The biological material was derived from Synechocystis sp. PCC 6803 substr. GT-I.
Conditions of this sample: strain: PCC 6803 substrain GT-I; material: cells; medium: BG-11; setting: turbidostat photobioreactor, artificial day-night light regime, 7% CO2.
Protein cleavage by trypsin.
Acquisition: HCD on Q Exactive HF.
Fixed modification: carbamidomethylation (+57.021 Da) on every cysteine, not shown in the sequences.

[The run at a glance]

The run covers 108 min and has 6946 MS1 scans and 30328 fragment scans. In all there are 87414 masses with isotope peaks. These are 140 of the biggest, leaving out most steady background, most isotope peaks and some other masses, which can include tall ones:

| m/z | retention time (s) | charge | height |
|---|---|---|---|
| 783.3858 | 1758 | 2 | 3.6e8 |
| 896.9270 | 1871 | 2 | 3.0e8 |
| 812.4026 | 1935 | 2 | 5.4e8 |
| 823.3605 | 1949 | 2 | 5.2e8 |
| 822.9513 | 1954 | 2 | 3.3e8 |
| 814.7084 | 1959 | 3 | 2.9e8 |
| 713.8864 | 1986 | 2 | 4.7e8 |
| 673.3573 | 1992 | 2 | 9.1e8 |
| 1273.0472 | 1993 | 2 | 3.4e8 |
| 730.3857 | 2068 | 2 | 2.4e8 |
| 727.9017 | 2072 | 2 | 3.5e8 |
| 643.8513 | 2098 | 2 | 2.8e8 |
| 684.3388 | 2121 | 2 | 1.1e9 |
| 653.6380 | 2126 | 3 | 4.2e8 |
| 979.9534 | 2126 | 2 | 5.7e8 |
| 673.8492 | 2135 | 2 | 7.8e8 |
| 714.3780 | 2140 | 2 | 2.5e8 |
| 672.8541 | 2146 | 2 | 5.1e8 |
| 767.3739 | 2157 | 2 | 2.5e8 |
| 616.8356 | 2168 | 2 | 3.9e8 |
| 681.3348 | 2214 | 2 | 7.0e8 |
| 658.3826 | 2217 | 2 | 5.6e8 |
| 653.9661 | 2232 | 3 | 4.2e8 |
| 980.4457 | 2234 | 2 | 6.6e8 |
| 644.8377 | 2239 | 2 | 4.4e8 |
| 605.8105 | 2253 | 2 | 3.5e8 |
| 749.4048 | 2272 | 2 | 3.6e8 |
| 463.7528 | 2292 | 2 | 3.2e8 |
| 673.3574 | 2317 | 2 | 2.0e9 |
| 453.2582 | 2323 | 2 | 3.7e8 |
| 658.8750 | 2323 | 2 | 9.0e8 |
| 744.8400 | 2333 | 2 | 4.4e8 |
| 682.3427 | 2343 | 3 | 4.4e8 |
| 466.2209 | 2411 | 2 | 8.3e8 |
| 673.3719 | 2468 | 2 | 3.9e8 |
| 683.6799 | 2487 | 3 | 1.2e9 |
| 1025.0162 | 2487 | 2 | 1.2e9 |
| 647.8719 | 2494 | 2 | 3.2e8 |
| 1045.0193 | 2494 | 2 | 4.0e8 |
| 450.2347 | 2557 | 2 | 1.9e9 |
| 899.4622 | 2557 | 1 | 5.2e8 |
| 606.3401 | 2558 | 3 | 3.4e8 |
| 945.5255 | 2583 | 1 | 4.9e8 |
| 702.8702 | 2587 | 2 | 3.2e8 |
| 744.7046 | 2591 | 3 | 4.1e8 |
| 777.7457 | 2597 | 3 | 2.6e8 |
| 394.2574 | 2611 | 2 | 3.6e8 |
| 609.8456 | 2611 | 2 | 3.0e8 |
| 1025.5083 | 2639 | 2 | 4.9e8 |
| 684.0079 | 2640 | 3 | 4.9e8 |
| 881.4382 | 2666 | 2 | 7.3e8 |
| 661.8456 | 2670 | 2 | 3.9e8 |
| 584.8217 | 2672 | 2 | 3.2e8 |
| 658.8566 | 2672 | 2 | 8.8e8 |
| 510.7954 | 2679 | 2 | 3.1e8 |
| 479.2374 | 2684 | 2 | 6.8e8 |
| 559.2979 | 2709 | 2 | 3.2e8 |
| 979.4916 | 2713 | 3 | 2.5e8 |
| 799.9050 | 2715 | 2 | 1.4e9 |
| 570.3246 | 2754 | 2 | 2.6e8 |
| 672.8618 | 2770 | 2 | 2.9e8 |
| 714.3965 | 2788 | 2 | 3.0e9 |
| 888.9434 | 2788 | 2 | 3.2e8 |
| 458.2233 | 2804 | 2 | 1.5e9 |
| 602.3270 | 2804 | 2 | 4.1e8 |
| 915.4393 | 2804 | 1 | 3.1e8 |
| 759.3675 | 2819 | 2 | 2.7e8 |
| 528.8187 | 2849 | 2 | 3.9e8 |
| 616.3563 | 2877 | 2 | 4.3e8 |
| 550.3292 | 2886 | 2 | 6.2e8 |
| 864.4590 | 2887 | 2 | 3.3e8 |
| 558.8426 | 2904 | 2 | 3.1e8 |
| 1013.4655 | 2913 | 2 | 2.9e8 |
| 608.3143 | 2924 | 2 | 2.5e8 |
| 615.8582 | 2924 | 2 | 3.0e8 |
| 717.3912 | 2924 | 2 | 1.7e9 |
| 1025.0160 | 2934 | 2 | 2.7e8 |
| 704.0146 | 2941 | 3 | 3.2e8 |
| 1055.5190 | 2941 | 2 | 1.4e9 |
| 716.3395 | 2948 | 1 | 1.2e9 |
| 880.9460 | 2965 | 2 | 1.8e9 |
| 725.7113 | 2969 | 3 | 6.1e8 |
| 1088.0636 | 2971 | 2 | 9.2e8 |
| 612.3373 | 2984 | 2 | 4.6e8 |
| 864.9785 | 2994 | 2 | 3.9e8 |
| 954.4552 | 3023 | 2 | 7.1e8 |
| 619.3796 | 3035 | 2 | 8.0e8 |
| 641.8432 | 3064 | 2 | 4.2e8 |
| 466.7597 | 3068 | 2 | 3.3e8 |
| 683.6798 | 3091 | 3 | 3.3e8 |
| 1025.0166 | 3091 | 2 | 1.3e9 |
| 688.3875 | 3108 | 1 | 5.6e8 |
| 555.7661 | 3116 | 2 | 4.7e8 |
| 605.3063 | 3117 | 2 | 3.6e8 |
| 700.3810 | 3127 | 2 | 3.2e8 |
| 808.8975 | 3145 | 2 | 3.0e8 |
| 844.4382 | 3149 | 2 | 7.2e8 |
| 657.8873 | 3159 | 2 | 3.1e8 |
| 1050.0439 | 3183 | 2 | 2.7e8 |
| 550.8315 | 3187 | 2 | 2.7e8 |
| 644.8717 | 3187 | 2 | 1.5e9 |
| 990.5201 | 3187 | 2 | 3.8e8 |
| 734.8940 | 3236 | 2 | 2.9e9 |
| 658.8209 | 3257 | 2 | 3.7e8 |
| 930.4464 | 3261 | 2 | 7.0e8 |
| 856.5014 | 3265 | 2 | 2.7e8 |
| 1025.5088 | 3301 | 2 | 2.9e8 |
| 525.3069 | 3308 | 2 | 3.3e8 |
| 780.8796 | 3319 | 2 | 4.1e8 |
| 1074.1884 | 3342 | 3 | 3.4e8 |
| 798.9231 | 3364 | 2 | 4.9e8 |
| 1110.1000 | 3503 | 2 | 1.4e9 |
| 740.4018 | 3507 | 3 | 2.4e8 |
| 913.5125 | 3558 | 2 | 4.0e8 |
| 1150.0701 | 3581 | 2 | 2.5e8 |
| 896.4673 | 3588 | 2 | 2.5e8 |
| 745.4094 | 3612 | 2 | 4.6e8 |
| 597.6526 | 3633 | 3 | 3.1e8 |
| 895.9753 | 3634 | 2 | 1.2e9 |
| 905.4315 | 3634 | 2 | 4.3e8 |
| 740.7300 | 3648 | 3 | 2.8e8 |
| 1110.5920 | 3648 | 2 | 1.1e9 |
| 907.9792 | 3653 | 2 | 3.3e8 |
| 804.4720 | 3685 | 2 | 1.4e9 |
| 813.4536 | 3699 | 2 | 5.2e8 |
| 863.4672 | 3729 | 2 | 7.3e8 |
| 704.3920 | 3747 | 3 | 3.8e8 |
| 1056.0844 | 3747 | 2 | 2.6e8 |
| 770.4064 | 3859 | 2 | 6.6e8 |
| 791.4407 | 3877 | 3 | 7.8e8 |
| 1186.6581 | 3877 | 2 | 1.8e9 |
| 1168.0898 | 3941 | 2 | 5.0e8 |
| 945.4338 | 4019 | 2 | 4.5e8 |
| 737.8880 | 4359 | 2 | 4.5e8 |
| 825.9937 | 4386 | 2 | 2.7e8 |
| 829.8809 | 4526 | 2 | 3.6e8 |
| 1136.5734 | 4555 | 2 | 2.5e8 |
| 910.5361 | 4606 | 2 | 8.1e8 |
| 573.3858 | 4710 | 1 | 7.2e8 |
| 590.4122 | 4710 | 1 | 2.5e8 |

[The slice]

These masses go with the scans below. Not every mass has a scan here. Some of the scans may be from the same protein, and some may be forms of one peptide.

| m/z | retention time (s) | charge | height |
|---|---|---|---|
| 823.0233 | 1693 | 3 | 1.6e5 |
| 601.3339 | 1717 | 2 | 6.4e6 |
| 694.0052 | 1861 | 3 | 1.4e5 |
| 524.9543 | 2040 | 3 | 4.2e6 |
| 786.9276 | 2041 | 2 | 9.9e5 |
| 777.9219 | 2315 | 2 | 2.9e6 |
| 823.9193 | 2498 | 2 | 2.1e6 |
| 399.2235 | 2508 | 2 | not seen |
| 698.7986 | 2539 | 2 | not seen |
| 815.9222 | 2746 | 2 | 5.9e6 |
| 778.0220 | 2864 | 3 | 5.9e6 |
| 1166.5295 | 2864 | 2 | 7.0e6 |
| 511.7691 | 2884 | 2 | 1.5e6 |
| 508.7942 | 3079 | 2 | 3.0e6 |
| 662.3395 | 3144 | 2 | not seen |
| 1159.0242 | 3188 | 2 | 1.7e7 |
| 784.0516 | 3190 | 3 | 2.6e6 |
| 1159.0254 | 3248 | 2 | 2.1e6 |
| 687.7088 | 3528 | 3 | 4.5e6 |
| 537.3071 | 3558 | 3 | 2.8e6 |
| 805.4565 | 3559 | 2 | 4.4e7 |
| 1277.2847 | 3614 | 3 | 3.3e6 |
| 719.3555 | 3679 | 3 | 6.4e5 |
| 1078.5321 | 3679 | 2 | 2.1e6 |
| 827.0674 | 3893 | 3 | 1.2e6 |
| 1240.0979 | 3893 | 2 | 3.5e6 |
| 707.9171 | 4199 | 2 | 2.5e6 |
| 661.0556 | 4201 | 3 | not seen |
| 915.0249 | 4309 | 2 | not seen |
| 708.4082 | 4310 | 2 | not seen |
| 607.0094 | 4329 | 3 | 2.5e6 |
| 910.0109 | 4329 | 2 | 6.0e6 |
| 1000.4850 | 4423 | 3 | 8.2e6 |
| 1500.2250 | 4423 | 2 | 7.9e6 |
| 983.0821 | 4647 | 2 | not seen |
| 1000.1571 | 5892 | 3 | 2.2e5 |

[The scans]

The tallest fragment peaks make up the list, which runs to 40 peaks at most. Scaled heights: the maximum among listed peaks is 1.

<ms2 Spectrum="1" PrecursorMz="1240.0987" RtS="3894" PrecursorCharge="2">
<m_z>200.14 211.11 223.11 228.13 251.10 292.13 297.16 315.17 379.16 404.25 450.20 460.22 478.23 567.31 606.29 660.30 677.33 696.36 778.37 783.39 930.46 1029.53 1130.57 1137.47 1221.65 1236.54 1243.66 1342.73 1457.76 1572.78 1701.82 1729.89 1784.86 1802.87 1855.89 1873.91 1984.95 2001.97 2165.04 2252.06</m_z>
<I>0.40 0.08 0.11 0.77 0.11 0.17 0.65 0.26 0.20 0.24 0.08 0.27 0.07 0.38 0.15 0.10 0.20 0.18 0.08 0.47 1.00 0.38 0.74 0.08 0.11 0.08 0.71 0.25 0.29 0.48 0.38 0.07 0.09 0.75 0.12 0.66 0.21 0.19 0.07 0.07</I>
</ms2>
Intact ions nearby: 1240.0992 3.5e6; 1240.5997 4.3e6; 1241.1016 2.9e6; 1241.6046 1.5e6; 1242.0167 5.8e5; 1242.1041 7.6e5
First choice: NLSYQATEDDVLTVFSEYGTVK
Match confidence: 99%
Other possibilities: nothing close
Source protein: RNA-binding protein (ssr1480, P73557)
Fragment ions:
ion	m/z
a2	200.14
b2-NH3	211.11
int. SY-CO	223.11
b2	228.13
int. SY	251.10
int. YQ	292.13
b3-H2O	297.16
b3	315.17
int. SYQ	379.16
y4	404.25
int. SYQA	450.20
b4-H2O	460.22
b4	478.23
y5	567.31
b5	606.29
b6-NH3	660.30
b6	677.33
y6	696.36
b7	778.37
y7	783.39
y8	930.46
y9	1029.53
y10	1130.57
b10	1137.47
b11	1236.54
y11	1243.66
y12	1342.73
y13	1457.76
y14	1572.78
y15	1701.82
y16-H2O	1784.86
y16	1802.87
y17-H2O	1855.89
y17	1873.91
y18-NH3	1984.95
y18	2001.97
y19	2165.04
y20	2252.06

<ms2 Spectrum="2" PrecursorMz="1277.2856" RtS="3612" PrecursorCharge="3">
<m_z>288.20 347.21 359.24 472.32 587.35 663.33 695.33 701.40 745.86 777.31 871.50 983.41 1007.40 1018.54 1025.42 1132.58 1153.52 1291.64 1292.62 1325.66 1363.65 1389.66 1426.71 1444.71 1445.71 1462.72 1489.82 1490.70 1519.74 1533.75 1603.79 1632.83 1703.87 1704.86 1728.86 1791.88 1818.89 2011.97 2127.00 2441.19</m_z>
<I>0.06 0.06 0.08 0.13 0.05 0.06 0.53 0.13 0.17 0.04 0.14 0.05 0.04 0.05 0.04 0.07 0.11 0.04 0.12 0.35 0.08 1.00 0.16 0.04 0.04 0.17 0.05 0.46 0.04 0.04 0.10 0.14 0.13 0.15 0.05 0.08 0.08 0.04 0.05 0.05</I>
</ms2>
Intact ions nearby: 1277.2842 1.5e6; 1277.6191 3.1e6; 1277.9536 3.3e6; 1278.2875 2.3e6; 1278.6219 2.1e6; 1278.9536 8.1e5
First choice: unassigned

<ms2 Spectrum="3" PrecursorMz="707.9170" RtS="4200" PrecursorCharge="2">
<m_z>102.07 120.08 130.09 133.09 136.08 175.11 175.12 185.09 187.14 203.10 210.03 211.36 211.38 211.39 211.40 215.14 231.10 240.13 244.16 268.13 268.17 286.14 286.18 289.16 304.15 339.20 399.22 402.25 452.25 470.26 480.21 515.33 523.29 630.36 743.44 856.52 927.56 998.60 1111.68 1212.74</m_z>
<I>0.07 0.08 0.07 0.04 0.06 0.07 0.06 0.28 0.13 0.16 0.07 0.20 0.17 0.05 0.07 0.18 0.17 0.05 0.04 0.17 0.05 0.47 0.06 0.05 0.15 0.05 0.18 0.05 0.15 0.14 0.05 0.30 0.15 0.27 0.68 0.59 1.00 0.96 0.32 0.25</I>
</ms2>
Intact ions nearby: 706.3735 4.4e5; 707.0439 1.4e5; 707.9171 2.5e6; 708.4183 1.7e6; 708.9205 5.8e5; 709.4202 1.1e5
First choice: TTTLAAILDLINR
Match confidence: 99%
Other possibilities: nothing close
Source protein: Twitching motility protein (pilT, P74463)
Fragment ions:
ion	m/z
a2	175.11
y1	175.12
b2-H2O	185.09
int. TL-CO	187.14
b2	203.10
int. TL	215.14
int. TLA-H2O	268.17
b3-H2O	286.14
int. TLA	286.18
y2	289.16
b3	304.15
b4-H2O	399.22
y3	402.25
b5-H2O	470.26
y4	515.33
y5	630.36
y6	743.44
y7	856.52
y8	927.56
y9	998.60
y10	1111.68
y11	1212.74

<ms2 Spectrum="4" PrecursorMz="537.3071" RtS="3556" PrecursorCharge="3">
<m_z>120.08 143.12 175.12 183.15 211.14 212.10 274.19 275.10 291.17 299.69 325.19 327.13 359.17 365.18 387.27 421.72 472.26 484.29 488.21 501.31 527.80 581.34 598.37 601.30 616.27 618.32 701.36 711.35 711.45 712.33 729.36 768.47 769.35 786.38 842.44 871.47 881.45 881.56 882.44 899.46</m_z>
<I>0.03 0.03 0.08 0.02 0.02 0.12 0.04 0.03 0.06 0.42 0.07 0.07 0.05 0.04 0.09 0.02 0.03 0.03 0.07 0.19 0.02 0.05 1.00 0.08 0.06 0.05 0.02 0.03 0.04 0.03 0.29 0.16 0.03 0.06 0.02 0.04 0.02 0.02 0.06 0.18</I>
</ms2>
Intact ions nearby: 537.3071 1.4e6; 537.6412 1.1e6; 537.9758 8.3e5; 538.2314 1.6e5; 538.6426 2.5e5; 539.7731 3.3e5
First choice: IPNFEQLGLPNIVR
Match confidence: 98%
Other possibilities: nothing close
Source protein: Twitching motility protein (pilT, P74463)
Fragment ions:
ion	m/z
imm F	120.08
y1	175.12
a2	183.15
b2	211.14
int. PN	212.10
y2	274.19
y5-NH3^2+	291.17
y5^2+	299.69
b3	325.19
int. PNF	359.17
y3	387.27
b4	472.26
y4-NH3	484.29
int. PNFE	488.21
y4	501.31
y5-NH3	581.34
y5	598.37
b5	601.30
int. PNFEQ	616.27
a6	701.36
b6-H2O	711.35
y6	711.45
b6-NH3	712.33
b6	729.36
y7	768.47
b7	842.44
a8	871.47
b8-H2O	881.45
y8	881.56
b8-NH3	882.44
b8	899.46

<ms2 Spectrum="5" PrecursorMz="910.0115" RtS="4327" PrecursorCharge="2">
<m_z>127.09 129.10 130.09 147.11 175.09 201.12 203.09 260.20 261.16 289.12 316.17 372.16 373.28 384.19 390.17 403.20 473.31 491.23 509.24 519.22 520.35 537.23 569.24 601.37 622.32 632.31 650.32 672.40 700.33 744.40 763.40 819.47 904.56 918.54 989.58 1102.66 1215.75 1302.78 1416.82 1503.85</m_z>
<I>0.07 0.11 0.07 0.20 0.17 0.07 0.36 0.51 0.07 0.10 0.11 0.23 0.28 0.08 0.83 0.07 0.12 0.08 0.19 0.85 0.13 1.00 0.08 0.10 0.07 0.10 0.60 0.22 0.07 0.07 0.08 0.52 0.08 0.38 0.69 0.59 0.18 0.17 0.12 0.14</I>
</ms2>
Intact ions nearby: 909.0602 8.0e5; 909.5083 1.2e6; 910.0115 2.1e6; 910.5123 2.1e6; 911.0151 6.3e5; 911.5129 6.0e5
First choice: AMLSNSLLAVFAQNLVK
Match confidence: 98%
Other possibilities: nothing close
Source protein: Twitching motility protein (pilT, P74463)
Fragment ions:
ion	m/z
y1-H2O	129.10
y1-NH3	130.09
y1	147.11
a2	175.09
int. LS	201.12
b2	203.09
int. SNS	289.12
b3	316.17
b4	403.20
y4	473.31
y5	601.37
y6	672.40
b7-NH3	700.33
y7	819.47
y8	918.54
y9	989.58
y10	1102.66
y11	1215.75
y12	1302.78
y13	1416.82
y14	1503.85

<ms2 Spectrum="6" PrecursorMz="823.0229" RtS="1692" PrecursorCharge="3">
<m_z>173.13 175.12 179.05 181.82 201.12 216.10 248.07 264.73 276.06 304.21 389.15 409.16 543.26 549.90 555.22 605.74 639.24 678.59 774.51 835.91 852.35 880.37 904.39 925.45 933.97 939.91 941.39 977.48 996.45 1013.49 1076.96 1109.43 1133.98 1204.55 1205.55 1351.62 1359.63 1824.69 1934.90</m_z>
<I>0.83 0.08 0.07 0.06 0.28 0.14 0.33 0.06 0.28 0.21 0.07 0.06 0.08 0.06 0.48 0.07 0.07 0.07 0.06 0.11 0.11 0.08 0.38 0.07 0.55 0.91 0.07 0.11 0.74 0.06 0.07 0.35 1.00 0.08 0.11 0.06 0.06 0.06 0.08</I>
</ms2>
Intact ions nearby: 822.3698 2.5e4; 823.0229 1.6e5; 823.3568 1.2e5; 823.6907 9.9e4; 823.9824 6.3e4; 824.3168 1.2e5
First choice: SLN[Deamidated]CIAGDRPTATPCGQCATCR
Match confidence: 40%
Other possibilities: nothing close
Source protein: DNA-directed DNA polymerase (dnaX, P73507), if the peptide is right
Fragment ions:
ion	m/z
a2	173.13
y1	175.12
b2	201.12
int. N[Deamidated]C-CO	248.07
int. N[Deamidated]C	276.06
int. LN[Deamidated]C	389.15
b10^2+	543.26
y9^2+	555.22
y10^2+	605.74
y7	852.35
y16^2+	904.39
y17^2+	939.91
y18^2+	996.45
y9	1109.43
y20^2+	1133.98

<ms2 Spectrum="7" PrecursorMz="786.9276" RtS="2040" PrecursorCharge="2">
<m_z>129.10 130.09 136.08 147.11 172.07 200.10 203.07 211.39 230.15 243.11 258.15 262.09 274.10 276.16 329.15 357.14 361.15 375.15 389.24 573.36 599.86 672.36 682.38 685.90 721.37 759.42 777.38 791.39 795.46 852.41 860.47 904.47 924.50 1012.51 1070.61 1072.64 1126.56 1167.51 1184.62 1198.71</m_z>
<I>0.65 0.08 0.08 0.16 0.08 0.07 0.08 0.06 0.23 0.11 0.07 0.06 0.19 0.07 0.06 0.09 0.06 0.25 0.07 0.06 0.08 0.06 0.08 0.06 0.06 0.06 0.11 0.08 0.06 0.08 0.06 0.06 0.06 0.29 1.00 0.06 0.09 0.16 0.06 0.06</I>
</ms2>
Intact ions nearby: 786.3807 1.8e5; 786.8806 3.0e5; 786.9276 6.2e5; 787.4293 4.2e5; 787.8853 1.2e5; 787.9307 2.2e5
First choice: SN[Deamidated]ATKPLTGEALLEK
Match confidence: 98%
Other possibilities: nothing close
Source protein: Sll0822 protein (sll0822, Q55432)
Fragment ions:
ion	m/z
y1-H2O	129.10
y1-NH3	130.09
y1	147.11
b2	203.07
int. TK	230.15
y2-H2O	258.15
b3	274.10
y2	276.16
b4-H2O	357.14
b4	375.15
y3	389.24
y5	573.36
y11^2+	599.86
y13^2+	685.90
y7	759.42
y8	860.47
y10	1070.61
b12	1184.62
y11	1198.71

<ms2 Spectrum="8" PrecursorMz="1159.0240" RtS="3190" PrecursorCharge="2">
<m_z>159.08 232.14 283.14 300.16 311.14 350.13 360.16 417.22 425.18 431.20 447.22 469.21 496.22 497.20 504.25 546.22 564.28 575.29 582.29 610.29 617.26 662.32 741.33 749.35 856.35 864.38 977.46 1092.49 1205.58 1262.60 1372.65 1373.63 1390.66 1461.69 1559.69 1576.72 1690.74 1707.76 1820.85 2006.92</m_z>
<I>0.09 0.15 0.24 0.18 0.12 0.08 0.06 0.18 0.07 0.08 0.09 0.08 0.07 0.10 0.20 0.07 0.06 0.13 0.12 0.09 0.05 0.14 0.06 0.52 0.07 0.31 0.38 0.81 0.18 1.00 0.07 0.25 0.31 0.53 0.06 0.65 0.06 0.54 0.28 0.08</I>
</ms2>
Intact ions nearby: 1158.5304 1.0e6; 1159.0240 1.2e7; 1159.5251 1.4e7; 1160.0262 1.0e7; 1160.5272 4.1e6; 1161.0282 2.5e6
First choice: FYN[Deamidated]ALMDAQGIDLDSSASGQGR
Match confidence: 60%
Other possibilities: nothing close
Source protein: Sll0822 protein (sll0822, Q55432), if the peptide is right
Fragment ions:
ion	m/z
int. SA	159.08
y2	232.14
a2	283.14
int. N[Deamidated]AL	300.16
b2	311.14
int. YN[Deamidated]A	350.13
int. LMD	360.16
y4	417.22
int. N[Deamidated]ALM	431.20
a4	469.21
b4	497.20
y5	504.25
y6	575.29
a5	582.29
b5	610.29
y7	662.32
b6	741.33
y8	749.35
b7	856.35
y9	864.38
y10	977.46
y11	1092.49
y12	1205.58
y13	1262.60
y14-H2O	1372.65
y14-NH3	1373.63
y14	1390.66
y15	1461.69
y16-NH3	1559.69
y16	1576.72
y17-NH3	1690.74
y17	1707.76
y18	1820.85
y20	2006.92

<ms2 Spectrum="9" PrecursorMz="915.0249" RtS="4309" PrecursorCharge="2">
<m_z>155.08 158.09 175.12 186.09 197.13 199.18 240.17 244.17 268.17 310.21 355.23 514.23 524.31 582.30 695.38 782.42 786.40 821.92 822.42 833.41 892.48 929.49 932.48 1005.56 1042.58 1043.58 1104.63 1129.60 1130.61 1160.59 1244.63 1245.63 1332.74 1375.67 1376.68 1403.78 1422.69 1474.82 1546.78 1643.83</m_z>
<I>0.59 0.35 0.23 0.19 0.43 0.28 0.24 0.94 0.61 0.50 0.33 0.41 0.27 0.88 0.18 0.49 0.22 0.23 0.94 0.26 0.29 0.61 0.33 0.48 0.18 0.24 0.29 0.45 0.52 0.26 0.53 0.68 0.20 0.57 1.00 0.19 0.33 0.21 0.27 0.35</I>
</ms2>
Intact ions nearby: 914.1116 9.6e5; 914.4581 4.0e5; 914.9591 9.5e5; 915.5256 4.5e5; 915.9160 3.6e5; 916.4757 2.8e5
First choice: LLQAADLVLYADSLVPK
Match confidence: 90%
Other possibilities: nothing close
Source protein: Precorrin methylase (cbiF, P72694)
Fragment ions:
ion	m/z
a2	199.18
y2	244.17
b3	355.23
y8	892.48
y9	1005.56
y10	1104.63
y12	1332.74
y13	1403.78
y14	1474.82
Likely co-fragmented peptide: NAPGIMDSLFSLPFYR, charge 2, m/z 914.46; its peaks: y1 175.12, b2 186.09, y4 582.30, y5 695.38, y6 782.42, y7 929.49, y8 1042.58, y9 1129.60, y10 1244.63, y11 1375.67

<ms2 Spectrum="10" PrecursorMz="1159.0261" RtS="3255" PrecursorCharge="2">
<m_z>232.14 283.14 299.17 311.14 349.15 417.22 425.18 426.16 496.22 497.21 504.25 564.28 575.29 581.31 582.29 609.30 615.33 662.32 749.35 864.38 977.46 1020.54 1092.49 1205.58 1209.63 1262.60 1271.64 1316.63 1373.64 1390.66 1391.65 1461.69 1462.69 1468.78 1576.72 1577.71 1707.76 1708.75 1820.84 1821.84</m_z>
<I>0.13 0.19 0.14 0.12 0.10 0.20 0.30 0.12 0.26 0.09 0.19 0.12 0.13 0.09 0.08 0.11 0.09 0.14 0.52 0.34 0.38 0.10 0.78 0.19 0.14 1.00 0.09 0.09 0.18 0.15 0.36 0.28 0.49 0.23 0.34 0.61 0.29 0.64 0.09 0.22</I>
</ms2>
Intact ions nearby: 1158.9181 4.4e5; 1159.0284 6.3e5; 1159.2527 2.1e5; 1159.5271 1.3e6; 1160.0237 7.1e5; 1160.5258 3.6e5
First choice: FYNALMDAQ[Deamidated]GIDLDSSASGQGR
Match confidence: 45%
Other possibilities: FYNALMDAQGIDLDSSASGQGR at M+1, probability 40%
The extra dalton could be deamidation or an isotope peak.
Source protein: Sll0822 protein (sll0822, Q55432)
Fragment ions (first sequence):
ion	m/z
y2	232.14
a2	283.14
int. NAL	299.17
b2	311.14
int. YNA	349.15
y4	417.22
b3	425.18
b4	496.22
y5	504.25
y6	575.29
a5	581.31
b5	609.30
y7	662.32
y8	749.35
y9	864.38
y10	977.46
y11	1092.49
y12	1205.58
y13	1262.60
y14-H2O	1373.64
y14	1391.65
y15	1462.69
y16	1577.71
y17	1708.75
y18	1821.84

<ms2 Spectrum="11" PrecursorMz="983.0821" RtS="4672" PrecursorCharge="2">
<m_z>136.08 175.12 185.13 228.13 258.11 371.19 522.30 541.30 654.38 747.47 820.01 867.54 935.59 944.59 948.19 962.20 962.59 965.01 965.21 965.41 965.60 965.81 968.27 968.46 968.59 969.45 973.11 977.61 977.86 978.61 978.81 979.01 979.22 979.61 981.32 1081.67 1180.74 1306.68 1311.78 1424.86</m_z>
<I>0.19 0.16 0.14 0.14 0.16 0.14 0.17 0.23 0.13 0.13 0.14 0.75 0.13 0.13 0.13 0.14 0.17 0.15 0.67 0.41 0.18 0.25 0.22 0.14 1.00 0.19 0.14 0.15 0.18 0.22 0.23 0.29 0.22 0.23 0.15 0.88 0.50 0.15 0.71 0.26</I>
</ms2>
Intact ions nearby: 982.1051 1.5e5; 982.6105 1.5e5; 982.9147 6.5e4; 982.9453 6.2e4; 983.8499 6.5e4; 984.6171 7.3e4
First choice: ALVQEIMVITPAIANLIR
Match confidence: 90%
Other possibilities: nothing close
Source protein: Twitching motility protein (pilT, P74463)
Fragment ions:
ion	m/z
y1	175.12
b2	185.13
int. VQ	228.13
int. QE	258.11
int. QEI	371.19
b5	541.30
b6	654.38
y8	867.54
y9	968.59
y10	1081.67
y11	1180.74
y12	1311.78
y13	1424.86

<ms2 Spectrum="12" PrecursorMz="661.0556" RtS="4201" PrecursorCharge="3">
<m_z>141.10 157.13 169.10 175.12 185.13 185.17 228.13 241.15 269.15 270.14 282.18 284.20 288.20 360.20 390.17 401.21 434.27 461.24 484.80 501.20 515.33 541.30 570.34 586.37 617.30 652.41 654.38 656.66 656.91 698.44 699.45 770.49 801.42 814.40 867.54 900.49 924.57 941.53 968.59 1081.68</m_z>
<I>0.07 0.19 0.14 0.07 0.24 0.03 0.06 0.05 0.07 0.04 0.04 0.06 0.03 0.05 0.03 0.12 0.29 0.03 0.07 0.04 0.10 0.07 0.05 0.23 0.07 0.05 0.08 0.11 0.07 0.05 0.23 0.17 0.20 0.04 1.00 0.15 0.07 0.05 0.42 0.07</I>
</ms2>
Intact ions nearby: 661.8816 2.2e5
Against scan 11, the neutral mass is about 16.00 Da heavier. Recurring here: scan 11's b2, b5, b6, y1, y8, y9 and y10.
First choice: ALVQEIM[Oxidation]VITPAIANLIR
Match confidence: 99%
Other possibilities: nothing close
Source protein: Twitching motility protein (pilT, P74463)
Fragment ions:
ion	m/z
int. PA-CO	141.10
a2	157.13
int. PA	169.10
y1	175.12
b2	185.13
int. VQ	228.13
int. TPA	270.14
int. PAI	282.18
b3	284.20
y2	288.20
int. IM[Oxidation]V	360.20
int. EIM[Oxidation]	390.17
y8^2+	434.27
int. M[Oxidation]VIT	461.24
y9^2+	484.80
y4	515.33
b5	541.30
y5	586.37
b6	654.38
y6	699.45
y7	770.49
b7	801.42
y8	867.54
b8	900.49
y9	968.59
y10	1081.68

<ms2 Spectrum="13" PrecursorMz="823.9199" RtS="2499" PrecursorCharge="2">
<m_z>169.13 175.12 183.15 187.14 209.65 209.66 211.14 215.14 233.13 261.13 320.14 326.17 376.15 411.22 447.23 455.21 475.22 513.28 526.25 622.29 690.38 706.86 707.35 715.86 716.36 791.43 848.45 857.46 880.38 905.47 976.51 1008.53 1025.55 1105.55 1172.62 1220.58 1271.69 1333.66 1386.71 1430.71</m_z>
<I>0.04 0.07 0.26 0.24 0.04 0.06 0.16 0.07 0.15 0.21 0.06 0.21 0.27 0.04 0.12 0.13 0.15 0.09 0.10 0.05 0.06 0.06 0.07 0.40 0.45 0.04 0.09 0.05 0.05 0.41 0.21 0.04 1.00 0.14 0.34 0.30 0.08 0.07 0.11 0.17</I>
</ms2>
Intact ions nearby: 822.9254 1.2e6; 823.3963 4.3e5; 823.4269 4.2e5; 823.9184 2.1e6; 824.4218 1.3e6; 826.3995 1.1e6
First choice: M[Oxidation]LDVFPANQQAQIR
Match confidence: 90%
Other possibilities: nothing close
Source protein: Twitching motility protein (pilT, P74463)
Fragment ions:
ion	m/z
y1	175.12
a2	233.13
b2	261.13
b3	376.15
b4-CH4SO	411.22
a4	447.23
b4	475.22
y9^2+	513.28
b5	622.29
y7	857.46
y9-NH3	1008.53
y9	1025.55
y10	1172.62
y11	1271.69
y12	1386.71

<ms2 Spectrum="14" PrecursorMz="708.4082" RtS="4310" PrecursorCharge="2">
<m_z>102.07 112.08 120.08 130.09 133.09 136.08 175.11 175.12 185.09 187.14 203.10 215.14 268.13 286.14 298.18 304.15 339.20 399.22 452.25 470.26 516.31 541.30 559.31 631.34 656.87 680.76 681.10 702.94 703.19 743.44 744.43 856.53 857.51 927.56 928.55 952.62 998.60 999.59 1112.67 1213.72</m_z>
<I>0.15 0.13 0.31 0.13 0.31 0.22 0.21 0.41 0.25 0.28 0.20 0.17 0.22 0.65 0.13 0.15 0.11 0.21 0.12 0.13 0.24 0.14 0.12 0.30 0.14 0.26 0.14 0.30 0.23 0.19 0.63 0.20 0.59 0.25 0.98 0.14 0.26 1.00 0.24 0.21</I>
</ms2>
Relative to scan 3, this peptide measures about 0.98 Da heavier. The peaks in common include that scan's b2, b3 and y1. Shifted by that mass: scan 3's y4 to 516.31, y5 to 631.34, y6 to 744.43, y7 to 857.51, y8 to 928.55.
First choice: TTTLAAILDLIN[Deamidated]R
Match confidence: 98%
Other possibilities: nothing close
Source protein: Twitching motility protein (pilT, P74463)
Fragment ions:
ion	m/z
a2	175.11
y1	175.12
b2-H2O	185.09
int. TL-CO	187.14
b2	203.10
int. TL	215.14
b3-H2O	286.14
b3	304.15
b4-H2O	399.22
b5-H2O	470.26
y4	516.31
b6-H2O	541.30
b6	559.31
y5	631.34
y6	744.43
y7	857.51
y8	928.55
y9	999.59
y10	1112.67
y11	1213.72

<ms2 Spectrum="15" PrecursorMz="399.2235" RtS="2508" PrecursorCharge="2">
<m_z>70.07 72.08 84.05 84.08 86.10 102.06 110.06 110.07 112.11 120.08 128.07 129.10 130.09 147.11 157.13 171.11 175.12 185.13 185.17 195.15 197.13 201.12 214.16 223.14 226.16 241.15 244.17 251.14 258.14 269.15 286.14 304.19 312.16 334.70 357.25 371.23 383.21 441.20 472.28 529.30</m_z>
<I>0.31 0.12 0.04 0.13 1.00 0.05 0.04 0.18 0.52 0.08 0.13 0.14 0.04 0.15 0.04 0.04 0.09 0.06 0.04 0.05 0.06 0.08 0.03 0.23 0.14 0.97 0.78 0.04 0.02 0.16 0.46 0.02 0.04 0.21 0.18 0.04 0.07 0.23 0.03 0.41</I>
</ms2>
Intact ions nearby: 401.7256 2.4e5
First choice: [Delta:H(2)C(2)]-ELGDLPK
Match confidence: 85%
Other possibilities: nothing close
Source protein: Sll0822 protein (sll0822, Q55432)
Fragment ions:
ion	m/z
imm P	70.07
imm E-H2O	84.05
imm K-NH3	84.08
imm L/I	86.10
imm E	102.06
a1	128.07
y1-H2O	129.10
y1-NH3	130.09
y1	147.11
int. LG	171.11
y2-H2O	226.16
a2	241.15
y2	244.17
b2-H2O	251.14
b2	269.15
int. LGD	286.14
y3	357.25
b4	441.20
y4	472.28
y5	529.30

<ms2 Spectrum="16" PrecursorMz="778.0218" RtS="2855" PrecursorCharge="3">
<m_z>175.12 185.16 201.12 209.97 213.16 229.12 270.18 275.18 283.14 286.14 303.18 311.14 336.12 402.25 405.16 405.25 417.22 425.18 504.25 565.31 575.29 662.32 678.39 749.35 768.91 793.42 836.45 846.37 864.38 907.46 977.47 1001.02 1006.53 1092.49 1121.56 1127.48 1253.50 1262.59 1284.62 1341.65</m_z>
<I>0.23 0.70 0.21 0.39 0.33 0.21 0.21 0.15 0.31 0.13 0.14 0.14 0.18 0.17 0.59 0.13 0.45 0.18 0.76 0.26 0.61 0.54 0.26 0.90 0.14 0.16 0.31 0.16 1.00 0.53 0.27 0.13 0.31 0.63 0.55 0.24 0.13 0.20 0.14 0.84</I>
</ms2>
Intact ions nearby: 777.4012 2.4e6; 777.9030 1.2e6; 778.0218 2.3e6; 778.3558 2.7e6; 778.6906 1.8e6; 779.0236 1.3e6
First choice: FYNALM[Oxidation]DAQGIDLDSSASGQGR
Match confidence: 99%
Other possibilities: nothing close
Source protein: Sll0822 protein (sll0822, Q55432)
Fragment ions:
ion	m/z
y1	175.12
int. ID-CO	201.12
int. ID	229.12
a2	283.14
int. GID	286.14
b2	311.14
y4	417.22
b3	425.18
y5	504.25
y6	575.29
y7	662.32
y8	749.35
y9-H2O	846.37
y9	864.38
y10	977.47
y11	1092.49
b10	1127.48
y13	1262.59
Likely co-fragmented peptide: VLGYDVNDLYVQR, charge 2, m/z 777.40; its peaks: b2 213.16, b3 270.18, y2 303.18, y3 402.25, y4 565.31, y5 678.39, y6 793.42, y7 907.46, y8 1006.53, y9 1121.56, y10 1284.62, y11 1341.65

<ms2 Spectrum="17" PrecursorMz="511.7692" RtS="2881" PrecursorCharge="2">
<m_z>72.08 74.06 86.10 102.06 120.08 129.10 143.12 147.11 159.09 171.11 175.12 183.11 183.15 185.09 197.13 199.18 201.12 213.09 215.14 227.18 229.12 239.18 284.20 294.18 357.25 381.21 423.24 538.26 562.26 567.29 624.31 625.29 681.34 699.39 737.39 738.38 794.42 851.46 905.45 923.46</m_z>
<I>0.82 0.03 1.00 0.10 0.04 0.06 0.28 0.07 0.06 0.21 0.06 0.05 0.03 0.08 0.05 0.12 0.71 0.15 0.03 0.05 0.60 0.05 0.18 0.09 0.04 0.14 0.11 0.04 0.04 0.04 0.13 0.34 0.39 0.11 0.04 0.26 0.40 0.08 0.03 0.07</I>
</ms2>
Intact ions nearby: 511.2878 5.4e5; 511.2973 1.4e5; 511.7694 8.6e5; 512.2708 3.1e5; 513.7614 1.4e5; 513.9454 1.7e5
First choice: VEIGGWSFK
Match confidence: 99%
Other possibilities: nothing close
Source protein: Sll0236 protein (sll0236, P73902)
Fragment ions:
ion	m/z
imm V	72.08
imm L/I	86.10
imm E	102.06
imm F	120.08
y1-H2O	129.10
int. IG-CO	143.12
y1	147.11
imm W	159.09
int. IG	171.11
a2	201.12
b2	229.12
y2	294.18
y3	381.21
y4	567.29
y5	624.31
y6	681.34
y7	794.42
y8-H2O	905.45
y8	923.46

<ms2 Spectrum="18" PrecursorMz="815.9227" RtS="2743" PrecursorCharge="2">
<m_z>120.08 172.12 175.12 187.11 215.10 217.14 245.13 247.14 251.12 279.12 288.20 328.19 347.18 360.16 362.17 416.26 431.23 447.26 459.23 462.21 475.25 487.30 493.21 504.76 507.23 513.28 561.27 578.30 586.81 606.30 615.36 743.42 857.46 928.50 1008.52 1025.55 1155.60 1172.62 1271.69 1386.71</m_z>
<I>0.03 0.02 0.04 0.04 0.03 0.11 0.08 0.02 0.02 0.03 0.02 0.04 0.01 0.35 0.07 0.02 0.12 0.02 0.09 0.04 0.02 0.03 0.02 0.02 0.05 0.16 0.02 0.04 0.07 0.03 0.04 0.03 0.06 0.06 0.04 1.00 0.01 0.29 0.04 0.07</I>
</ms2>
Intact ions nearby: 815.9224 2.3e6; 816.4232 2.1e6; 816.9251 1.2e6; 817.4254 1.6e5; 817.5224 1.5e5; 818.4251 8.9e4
Against scan 13, the neutral mass is about 15.99 Da lighter. Recurring here: scan 13's y1, y7, y9, y9^2+, y10, y11 and y12. Shifted by that mass: that scan's b2 to 245.13, b3 to 360.16, b4 to 459.23, b5 to 606.30.
First choice: MLDVFPANQQAQIR
Match confidence: 99%
Other possibilities: nothing close
Source protein: Twitching motility protein (pilT, P74463)
Fragment ions:
ion	m/z
imm F	120.08
y1	175.12
int. DV-CO	187.11
int. DV	215.10
a2	217.14
b2	245.13
int. VF	247.14
y2	288.20
int. LDV	328.19
b3	360.16
int. DVF	362.17
y3	416.26
a4	431.23
b4	459.23
int. LDVF	475.25
y4	487.30
y9-NH3^2+	504.76
y9^2+	513.28
y10-NH3^2+	578.30
y10^2+	586.81
b5	606.30
y5	615.36
y6	743.42
y7	857.46
y8	928.50
y9-NH3	1008.52
y9	1025.55
y10-NH3	1155.60
y10	1172.62
y11	1271.69
y12	1386.71

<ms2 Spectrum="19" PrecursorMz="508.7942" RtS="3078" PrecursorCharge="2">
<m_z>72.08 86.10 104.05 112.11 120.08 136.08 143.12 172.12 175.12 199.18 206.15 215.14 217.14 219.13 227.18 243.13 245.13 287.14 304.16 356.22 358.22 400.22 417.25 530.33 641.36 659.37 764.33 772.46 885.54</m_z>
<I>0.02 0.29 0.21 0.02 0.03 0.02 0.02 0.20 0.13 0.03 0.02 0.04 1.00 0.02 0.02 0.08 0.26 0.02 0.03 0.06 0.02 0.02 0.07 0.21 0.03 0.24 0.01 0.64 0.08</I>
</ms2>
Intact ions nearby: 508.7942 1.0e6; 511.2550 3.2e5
First choice: MILELIER
Match confidence: 99%
Other possibilities: nothing close
Source protein: Putative cell division topological specificity factor (minE, Q55899)
Fragment ions:
ion	m/z
imm L/I	86.10
imm M	104.05
y1	175.12
int. IL-CO	199.18
int. LE-CO	215.14
a2	217.14
int. IL	227.18
int. LE	243.13
b2	245.13
y2-NH3	287.14
y2	304.16
int. ILE	356.22
b3	358.22
y3-NH3	400.22
y3	417.25
y4	530.33
y5-H2O	641.36
y5	659.37
y6	772.46
y7	885.54

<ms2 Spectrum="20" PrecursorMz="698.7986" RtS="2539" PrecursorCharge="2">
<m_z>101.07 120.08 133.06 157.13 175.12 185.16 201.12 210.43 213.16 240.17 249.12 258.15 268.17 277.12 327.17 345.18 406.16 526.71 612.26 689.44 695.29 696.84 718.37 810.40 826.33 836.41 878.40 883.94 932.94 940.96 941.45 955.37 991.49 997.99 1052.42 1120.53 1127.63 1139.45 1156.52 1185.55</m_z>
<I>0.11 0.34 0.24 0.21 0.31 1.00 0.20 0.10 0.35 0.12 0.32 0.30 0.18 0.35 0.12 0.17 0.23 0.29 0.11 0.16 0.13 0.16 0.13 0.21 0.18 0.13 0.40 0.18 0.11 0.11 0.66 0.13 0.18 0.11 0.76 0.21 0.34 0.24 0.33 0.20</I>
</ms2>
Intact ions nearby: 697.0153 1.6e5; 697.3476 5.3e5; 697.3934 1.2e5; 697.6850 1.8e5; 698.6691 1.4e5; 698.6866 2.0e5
First choice: SGLSPEMMEEMR
Match confidence: 99%
Other possibilities: nothing close
Source protein: Putative cell division topological specificity factor (minE, Q55899)
Fragment ions:
ion	m/z
y1	175.12
b3	258.15
b4-H2O	327.17
b4	345.18
y8^2+	526.71
y5	695.29
y6	826.33
y7	955.37
y8	1052.42
y9	1139.45

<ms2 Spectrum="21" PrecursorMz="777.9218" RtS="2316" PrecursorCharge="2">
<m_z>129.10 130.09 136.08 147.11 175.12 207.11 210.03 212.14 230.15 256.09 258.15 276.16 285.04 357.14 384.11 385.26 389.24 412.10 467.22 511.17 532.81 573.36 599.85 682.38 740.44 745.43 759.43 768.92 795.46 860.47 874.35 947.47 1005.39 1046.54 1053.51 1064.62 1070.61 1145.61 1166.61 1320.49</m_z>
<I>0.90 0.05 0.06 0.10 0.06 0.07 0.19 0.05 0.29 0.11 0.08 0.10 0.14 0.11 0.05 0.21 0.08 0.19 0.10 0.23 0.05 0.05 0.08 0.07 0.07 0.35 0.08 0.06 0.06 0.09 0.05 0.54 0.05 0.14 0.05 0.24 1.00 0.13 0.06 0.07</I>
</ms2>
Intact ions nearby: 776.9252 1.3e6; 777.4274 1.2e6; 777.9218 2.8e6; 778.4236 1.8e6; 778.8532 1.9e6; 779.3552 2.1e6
Relative to scan 7, the neutral mass is about 18.01 Da lighter. Recurring here: scan 7's y1, y2, y3, y5, y7, y8, y10 and y11^2+. Moved by the same mass: scan 7's b3 to 256.09, b4 to 357.14, b12 to 1166.61.
First choice: SN[Ammonia-loss]ATKPLTGEALLEK
Match confidence: 70%
Other possibilities: nothing close
Source protein: Sll0822 protein (sll0822, Q55432), if the peptide is right
Fragment ions:
ion	m/z
y1-H2O	129.10
y1-NH3	130.09
y1	147.11
b3	256.09
y2-H2O	258.15
y2	276.16
b4	357.14
y3	389.24
b5-H2O	467.22
y5	573.36
y11^2+	599.85
y7	759.43
prec-H2O^2+	768.92
y8	860.47
y10	1070.61
b12	1166.61

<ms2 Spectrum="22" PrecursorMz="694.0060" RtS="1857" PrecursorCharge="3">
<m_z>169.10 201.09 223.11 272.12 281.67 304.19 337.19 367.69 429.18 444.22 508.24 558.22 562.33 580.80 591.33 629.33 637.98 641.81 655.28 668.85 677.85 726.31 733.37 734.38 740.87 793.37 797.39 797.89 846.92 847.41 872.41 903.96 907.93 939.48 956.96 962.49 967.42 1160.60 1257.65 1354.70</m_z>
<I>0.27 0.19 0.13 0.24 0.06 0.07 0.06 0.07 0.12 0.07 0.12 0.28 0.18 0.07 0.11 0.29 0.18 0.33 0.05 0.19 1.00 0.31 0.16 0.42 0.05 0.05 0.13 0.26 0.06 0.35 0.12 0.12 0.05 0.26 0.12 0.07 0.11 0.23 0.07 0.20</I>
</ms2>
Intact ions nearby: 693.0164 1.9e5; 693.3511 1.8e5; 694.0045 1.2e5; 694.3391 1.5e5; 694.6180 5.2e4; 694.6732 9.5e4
First choice: PAPAMEEPPPTDIGDSATRK
Match confidence: 90%
Other possibilities: nothing close
Source protein: DNA-directed DNA polymerase (dnaX, P73507)
Fragment ions:
ion	m/z
b2	169.10
y5^2+	281.67
b4	337.19
y7^2+	367.69
int. PAME	429.18
int. PPPTD	508.24
int. PAMEE	558.22
y5	562.33
y11^2+	580.80
y12^2+	629.33
y18^3+	637.98
int. PAMEEP	655.28
y13-H2O^2+	668.85
y13^2+	677.85
b7	726.31
y14-H2O^2+	733.37
y7	734.38
y15-H2O^2+	797.89
y16^2+	872.41
y17^2+	907.93
y9	962.49
y11	1160.60
y12	1257.65
y13	1354.70

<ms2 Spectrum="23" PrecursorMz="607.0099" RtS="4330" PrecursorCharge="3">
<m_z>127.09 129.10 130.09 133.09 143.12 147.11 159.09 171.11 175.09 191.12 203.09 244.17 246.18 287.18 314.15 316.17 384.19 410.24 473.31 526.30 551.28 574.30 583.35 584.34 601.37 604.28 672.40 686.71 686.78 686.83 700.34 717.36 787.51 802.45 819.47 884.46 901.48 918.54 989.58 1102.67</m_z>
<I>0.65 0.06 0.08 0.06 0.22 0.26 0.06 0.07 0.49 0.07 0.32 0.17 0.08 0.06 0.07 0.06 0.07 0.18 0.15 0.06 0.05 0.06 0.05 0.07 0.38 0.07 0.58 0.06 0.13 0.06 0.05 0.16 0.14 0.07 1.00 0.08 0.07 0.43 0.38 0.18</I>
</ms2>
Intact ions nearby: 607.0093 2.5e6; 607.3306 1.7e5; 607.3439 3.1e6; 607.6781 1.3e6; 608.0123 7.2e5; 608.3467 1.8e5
The same neutral mass as scan 5, in a different charge state and at about the same time. The peaks in common include scan 5's y1, y4, y5, y6, y7, y8, y9 and y10.
First choice: AMLSNSLLAVFAQNLVK
Match confidence: 99%
Other possibilities: nothing close
Source protein: Twitching motility protein (pilT, P74463)
Fragment ions:
ion	m/z
y1-H2O	129.10
y1-NH3	130.09
int. AV-CO	143.12
y1	147.11
int. AV	171.11
a2	175.09
b2	203.09
y2	246.18
int. AQN	314.15
b3	316.17
y7^2+	410.24
y4	473.31
y5-NH3	584.34
y5	601.37
b6	604.28
y6	672.40
b7-NH3	700.34
b7	717.36
y7-NH3	802.45
y7	819.47
b9-NH3	884.46
b9	901.48
y8	918.54
y9	989.58
y10	1102.67

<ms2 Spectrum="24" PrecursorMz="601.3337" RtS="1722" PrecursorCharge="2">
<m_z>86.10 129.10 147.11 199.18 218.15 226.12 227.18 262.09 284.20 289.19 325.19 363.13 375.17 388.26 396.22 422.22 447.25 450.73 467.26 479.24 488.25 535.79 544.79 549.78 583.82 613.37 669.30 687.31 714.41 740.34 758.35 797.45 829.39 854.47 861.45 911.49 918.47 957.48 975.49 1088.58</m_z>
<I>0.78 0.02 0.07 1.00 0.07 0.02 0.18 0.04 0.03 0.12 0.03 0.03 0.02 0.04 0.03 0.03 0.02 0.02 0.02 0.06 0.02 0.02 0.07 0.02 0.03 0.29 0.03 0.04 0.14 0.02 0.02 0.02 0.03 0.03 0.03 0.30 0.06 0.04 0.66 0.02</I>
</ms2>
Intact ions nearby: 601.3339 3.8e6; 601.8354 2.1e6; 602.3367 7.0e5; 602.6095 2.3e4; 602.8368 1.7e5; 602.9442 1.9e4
First choice: LIGGM[Oxidation]TPQVAAK
Match confidence: 99%
Other possibilities: nothing close
Source protein: Twitching motility protein (pilT, P74463)
Fragment ions:
ion	m/z
imm L/I	86.10
y1-H2O	129.10
y1	147.11
a2	199.18
y2	218.15
int. PQ	226.12
b2	227.18
int. GGM[Oxidation]	262.09
b3	284.20
y3	289.19
int. PQV	325.19
int. GGM[Oxidation]T	363.13
int. IGGM[Oxidation]	375.17
y4	388.26
int. PQVA	396.22
y8-H2O^2+	422.22
y9-H2O^2+	450.73
int. PQVAA	467.26
y10-H2O^2+	479.24
b5	488.25
y11-H2O^2+	535.79
y11^2+	544.79
y6	613.37
y7	714.41
y8-CH4SO	797.45
y9-CH4SO	854.47
y8	861.45
y10-CH4SO	911.49
y9	918.47
y10-H2O	957.48
y10	975.49
y11	1088.58

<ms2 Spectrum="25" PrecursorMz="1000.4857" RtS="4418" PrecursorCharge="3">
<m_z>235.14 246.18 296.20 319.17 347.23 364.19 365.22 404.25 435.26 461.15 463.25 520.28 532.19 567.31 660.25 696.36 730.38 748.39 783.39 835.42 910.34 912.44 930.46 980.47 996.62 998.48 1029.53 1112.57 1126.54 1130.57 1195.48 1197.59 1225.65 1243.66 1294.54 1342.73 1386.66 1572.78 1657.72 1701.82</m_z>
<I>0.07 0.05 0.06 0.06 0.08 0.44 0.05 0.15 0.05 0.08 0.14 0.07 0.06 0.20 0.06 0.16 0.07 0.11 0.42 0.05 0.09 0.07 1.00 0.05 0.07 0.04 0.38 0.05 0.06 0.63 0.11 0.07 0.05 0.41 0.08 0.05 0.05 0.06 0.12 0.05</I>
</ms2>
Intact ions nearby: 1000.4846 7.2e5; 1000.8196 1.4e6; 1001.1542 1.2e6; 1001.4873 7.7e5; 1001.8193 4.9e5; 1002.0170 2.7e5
Relative to scan 1, the neutral mass is about 520.25 Da heavier. Shared peaks include scan 1's y7, y8, y9, y10, y11, y12, y14 and y15. Moved by the same mass: scan 1's b2 to 748.39 (b7 here), b3 to 835.42 (b8 here), b4 to 998.48 (b9 here), b5 to 1126.54 (b10 here), b10 to 1657.72 (b15 here).
First choice: SIYVGN[Deamidated]LSYQATEDDVLTVFSEYGTVK
Match confidence: 95%
Other possibilities: nothing close
Source protein: RNA-binding protein (ssr1480, P73557)
Fragment ions:
ion	m/z
y2	246.18
y3	347.23
b3	364.19
y4	404.25
a4	435.26
int. TEDD	461.15
b4	463.25
b5	520.28
y5	567.31
y6	696.36
b7-H2O	730.38
b7	748.39
y7	783.39
b8	835.42
y8-H2O	912.44
y8	930.46
b9-H2O	980.47
b9	998.48
y9	1029.53
y10-H2O	1112.57
b10	1126.54
y10	1130.57
y11-H2O	1225.65
y11	1243.66
y12	1342.73
y14	1572.78
b15	1657.72
y15	1701.82

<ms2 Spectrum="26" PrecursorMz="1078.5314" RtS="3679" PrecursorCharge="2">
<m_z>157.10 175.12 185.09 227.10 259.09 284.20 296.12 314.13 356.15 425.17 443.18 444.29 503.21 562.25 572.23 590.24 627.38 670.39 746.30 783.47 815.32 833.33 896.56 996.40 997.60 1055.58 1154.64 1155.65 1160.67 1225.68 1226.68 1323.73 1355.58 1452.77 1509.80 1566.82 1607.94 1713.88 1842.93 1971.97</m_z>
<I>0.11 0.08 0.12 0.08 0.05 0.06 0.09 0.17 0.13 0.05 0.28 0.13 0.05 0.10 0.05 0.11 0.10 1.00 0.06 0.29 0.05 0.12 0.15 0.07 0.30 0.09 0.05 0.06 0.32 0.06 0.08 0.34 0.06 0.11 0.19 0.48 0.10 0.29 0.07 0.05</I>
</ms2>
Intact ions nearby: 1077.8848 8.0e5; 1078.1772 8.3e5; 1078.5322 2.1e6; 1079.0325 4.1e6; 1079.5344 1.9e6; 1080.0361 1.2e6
First choice: SPEEFGGEYYTLLPEGLVR
Match confidence: 99%
Other possibilities: nothing close
Source protein: Sll0236 protein (sll0236, P73902)
Fragment ions:
ion	m/z
a2	157.10
y1	175.12
b2	185.09
int. PE	227.10
int. EE	259.09
b3-H2O	296.12
b3	314.13
int. PEE	356.15
b4-H2O	425.17
b4	443.18
y4	444.29
int. PEEF	503.21
a5	562.25
b5-H2O	572.23
b5	590.24
y6	670.39
y7	783.47
b8-H2O	815.32
b8	833.33
y8	896.56
b9	996.40
y9	997.60
y10	1160.67
y11	1323.73
b12-H2O	1355.58
y12	1452.77
y13	1509.80
y14	1566.82
y15	1713.88
y16	1842.93
y17	1971.97

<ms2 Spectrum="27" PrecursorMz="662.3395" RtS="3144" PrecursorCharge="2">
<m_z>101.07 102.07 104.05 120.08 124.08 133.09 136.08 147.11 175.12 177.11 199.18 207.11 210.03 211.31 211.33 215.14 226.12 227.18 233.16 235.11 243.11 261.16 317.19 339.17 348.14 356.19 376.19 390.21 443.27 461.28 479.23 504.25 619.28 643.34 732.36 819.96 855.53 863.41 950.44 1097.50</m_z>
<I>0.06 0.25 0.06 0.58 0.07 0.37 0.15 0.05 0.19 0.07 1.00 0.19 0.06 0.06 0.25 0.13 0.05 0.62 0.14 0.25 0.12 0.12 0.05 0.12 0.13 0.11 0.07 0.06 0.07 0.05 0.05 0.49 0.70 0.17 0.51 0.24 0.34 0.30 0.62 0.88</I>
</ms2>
First choice: LIFSMLN[Deamidated]NSQR
Match confidence: 95%
Other possibilities: nothing close
Source protein: Twitching motility protein (pilT, P74463)
Fragment ions:
ion	m/z
imm Q	101.07
imm M	104.05
imm F	120.08
y1	175.12
a2	199.18
int. FS-CO	207.11
b2	227.18
int. IF-CO	233.16
int. FS	235.11
int. IF	261.16
y3	390.21
b4-H2O	443.27
b4	461.28
int. IFSM	479.23
y4	504.25
y5	619.28
y6	732.36
y7	863.41
y8	950.44
y9	1097.50

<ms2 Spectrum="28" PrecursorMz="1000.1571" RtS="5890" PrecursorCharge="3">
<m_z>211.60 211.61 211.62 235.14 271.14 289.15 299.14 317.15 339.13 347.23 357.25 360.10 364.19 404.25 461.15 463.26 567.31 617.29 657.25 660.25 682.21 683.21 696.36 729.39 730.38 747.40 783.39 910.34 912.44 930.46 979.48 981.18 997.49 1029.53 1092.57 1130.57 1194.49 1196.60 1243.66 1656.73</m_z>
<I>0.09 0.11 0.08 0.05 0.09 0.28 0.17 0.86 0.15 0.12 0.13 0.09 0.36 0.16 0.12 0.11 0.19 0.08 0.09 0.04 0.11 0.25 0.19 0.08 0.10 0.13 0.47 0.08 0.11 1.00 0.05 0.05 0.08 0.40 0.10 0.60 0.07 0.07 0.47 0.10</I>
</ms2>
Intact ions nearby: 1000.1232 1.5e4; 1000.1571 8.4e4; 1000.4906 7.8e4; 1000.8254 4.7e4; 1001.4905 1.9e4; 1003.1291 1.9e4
Relative to scan 25, this peptide measures about 0.99 Da lighter. Shared peaks include scan 25's y4, y5, y6, y7, y8, y9, y10 and y11. Moved by the same mass: scan 25's b7 to 747.40, b9 to 997.49, b15 to 1656.73.
First choice: SIYVGNLSYQATEDDVLTVFSEYGTVK
Match confidence: 99%
Other possibilities: nothing close
Source protein: RNA-binding protein (ssr1480, P73557)
Fragment ions:
ion	m/z
y3	347.23
int. EDD	360.10
b3	364.19
y4	404.25
int. TEDD	461.15
b4	463.26
y5	567.31
b6-NH3	617.29
y6	696.36
b7-NH3	730.38
b7	747.40
y7	783.39
y8-H2O	912.44
y8	930.46
b9-H2O	979.48
b9	997.49
y9	1029.53
y10	1130.57
b11	1196.60
y11	1243.66
b15	1656.73

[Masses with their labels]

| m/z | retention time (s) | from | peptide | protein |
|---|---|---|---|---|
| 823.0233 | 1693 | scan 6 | SLN[Deamidated]CIAGDRPTATPCGQCATCR (only a guess) | dnaX, if the peptide is right |
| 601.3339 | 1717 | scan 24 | LIGGM[Oxidation]TPQVAAK | pilT |
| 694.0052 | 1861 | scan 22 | PAPAMEEPPPTDIGDSATRK | dnaX |
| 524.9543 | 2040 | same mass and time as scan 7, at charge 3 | SN[Deamidated]ATKPLTGEALLEK | Sll0822 protein (Q55432) |
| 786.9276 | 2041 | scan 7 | SN[Deamidated]ATKPLTGEALLEK | Sll0822 protein (Q55432) |
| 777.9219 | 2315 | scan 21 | SN[Ammonia-loss]ATKPLTGEALLEK (uncertain) | Sll0822 protein (Q55432), if the peptide is right |
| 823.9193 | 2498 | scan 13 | M[Oxidation]LDVFPANQQAQIR | pilT |
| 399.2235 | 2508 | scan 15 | [Delta:H(2)C(2)]-ELGDLPK | Sll0822 protein (Q55432) |
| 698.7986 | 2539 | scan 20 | SGLSPEMMEEMR | minE |
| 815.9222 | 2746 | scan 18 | MLDVFPANQQAQIR | pilT |
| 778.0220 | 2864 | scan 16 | FYNALM[Oxidation]DAQGIDLDSSASGQGR | Sll0822 protein (Q55432) |
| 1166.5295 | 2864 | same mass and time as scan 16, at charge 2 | FYNALM[Oxidation]DAQGIDLDSSASGQGR | Sll0822 protein (Q55432) |
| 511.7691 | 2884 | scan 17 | VEIGGWSFK | Sll0236 protein (P73902) |
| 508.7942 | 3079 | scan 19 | MILELIER | minE |
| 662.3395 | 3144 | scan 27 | LIFSMLN[Deamidated]NSQR | pilT |
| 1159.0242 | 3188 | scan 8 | FYN[Deamidated]ALMDAQGIDLDSSASGQGR (uncertain) | Sll0822 protein (Q55432), if the peptide is right |
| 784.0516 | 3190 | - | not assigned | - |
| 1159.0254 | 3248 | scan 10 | FYNALMDAQ[Deamidated]GIDLDSSASGQGR (uncertain) | Sll0822 protein (Q55432) |
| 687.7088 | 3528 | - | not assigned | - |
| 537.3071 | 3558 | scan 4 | IPNFEQLGLPNIVR | pilT |
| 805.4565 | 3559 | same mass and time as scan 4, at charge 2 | IPNFEQLGLPNIVR | pilT |
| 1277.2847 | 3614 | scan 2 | not assigned | - |
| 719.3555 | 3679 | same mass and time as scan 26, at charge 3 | SPEEFGGEYYTLLPEGLVR | Sll0236 protein (P73902) |
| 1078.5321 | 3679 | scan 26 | SPEEFGGEYYTLLPEGLVR | Sll0236 protein (P73902) |
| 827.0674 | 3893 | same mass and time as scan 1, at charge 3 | NLSYQATEDDVLTVFSEYGTVK | RNA-binding protein (P73557) |
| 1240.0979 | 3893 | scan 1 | NLSYQATEDDVLTVFSEYGTVK | RNA-binding protein (P73557) |
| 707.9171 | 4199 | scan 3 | TTTLAAILDLINR | pilT |
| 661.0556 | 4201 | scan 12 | ALVQEIM[Oxidation]VITPAIANLIR | pilT |
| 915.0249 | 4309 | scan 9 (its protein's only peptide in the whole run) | LLQAADLVLYADSLVPK | cbiF (rests on one peptide) |
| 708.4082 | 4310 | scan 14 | TTTLAAILDLIN[Deamidated]R | pilT |
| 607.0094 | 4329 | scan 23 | AMLSNSLLAVFAQNLVK | pilT |
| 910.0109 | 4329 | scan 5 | AMLSNSLLAVFAQNLVK | pilT |
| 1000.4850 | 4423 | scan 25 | SIYVGN[Deamidated]LSYQATEDDVLTVFSEYGTVK | RNA-binding protein (P73557) |
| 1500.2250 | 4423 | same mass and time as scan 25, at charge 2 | SIYVGN[Deamidated]LSYQATEDDVLTVFSEYGTVK | RNA-binding protein (P73557) |
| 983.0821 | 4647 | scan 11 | ALVQEIMVITPAIANLIR | pilT |
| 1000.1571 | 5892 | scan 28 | SIYVGNLSYQATEDDVLTVFSEYGTVK | RNA-binding protein (P73557) |

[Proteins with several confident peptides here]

- Scans 1, 25 and 28: 2 peptides of RNA-binding protein (ssr1480, P73557). These scans cover residues 2-28 of its 83 residues.
- Scans 3, 4, 5, 11, 12, 13, 14, 18, 23, 24 and 27: 7 peptides of Twitching motility protein (pilT, P74463). These scans cover residues 54-64, 107-120, 141-153, 244-274, 286-303 and 356-367 of its 369 residues.
- Scans 7, 10, 15 and 16: 3 peptides of Sll0822 protein (sll0822, Q55432). These scans cover residues 4-18, 21-27 and 52-73 of its 129 residues. Scans 8 and 21 may belong here too.
- Scans 17 and 26: 2 peptides of Sll0236 protein (sll0236, P73902). These scans cover residues 182-200 and 398-406 of its 558 residues.
- Scans 19 and 20: 2 peptides of Putative cell division topological specificity factor (minE, Q55899). These scans cover residues 1-8 and 34-45 of its 97 residues.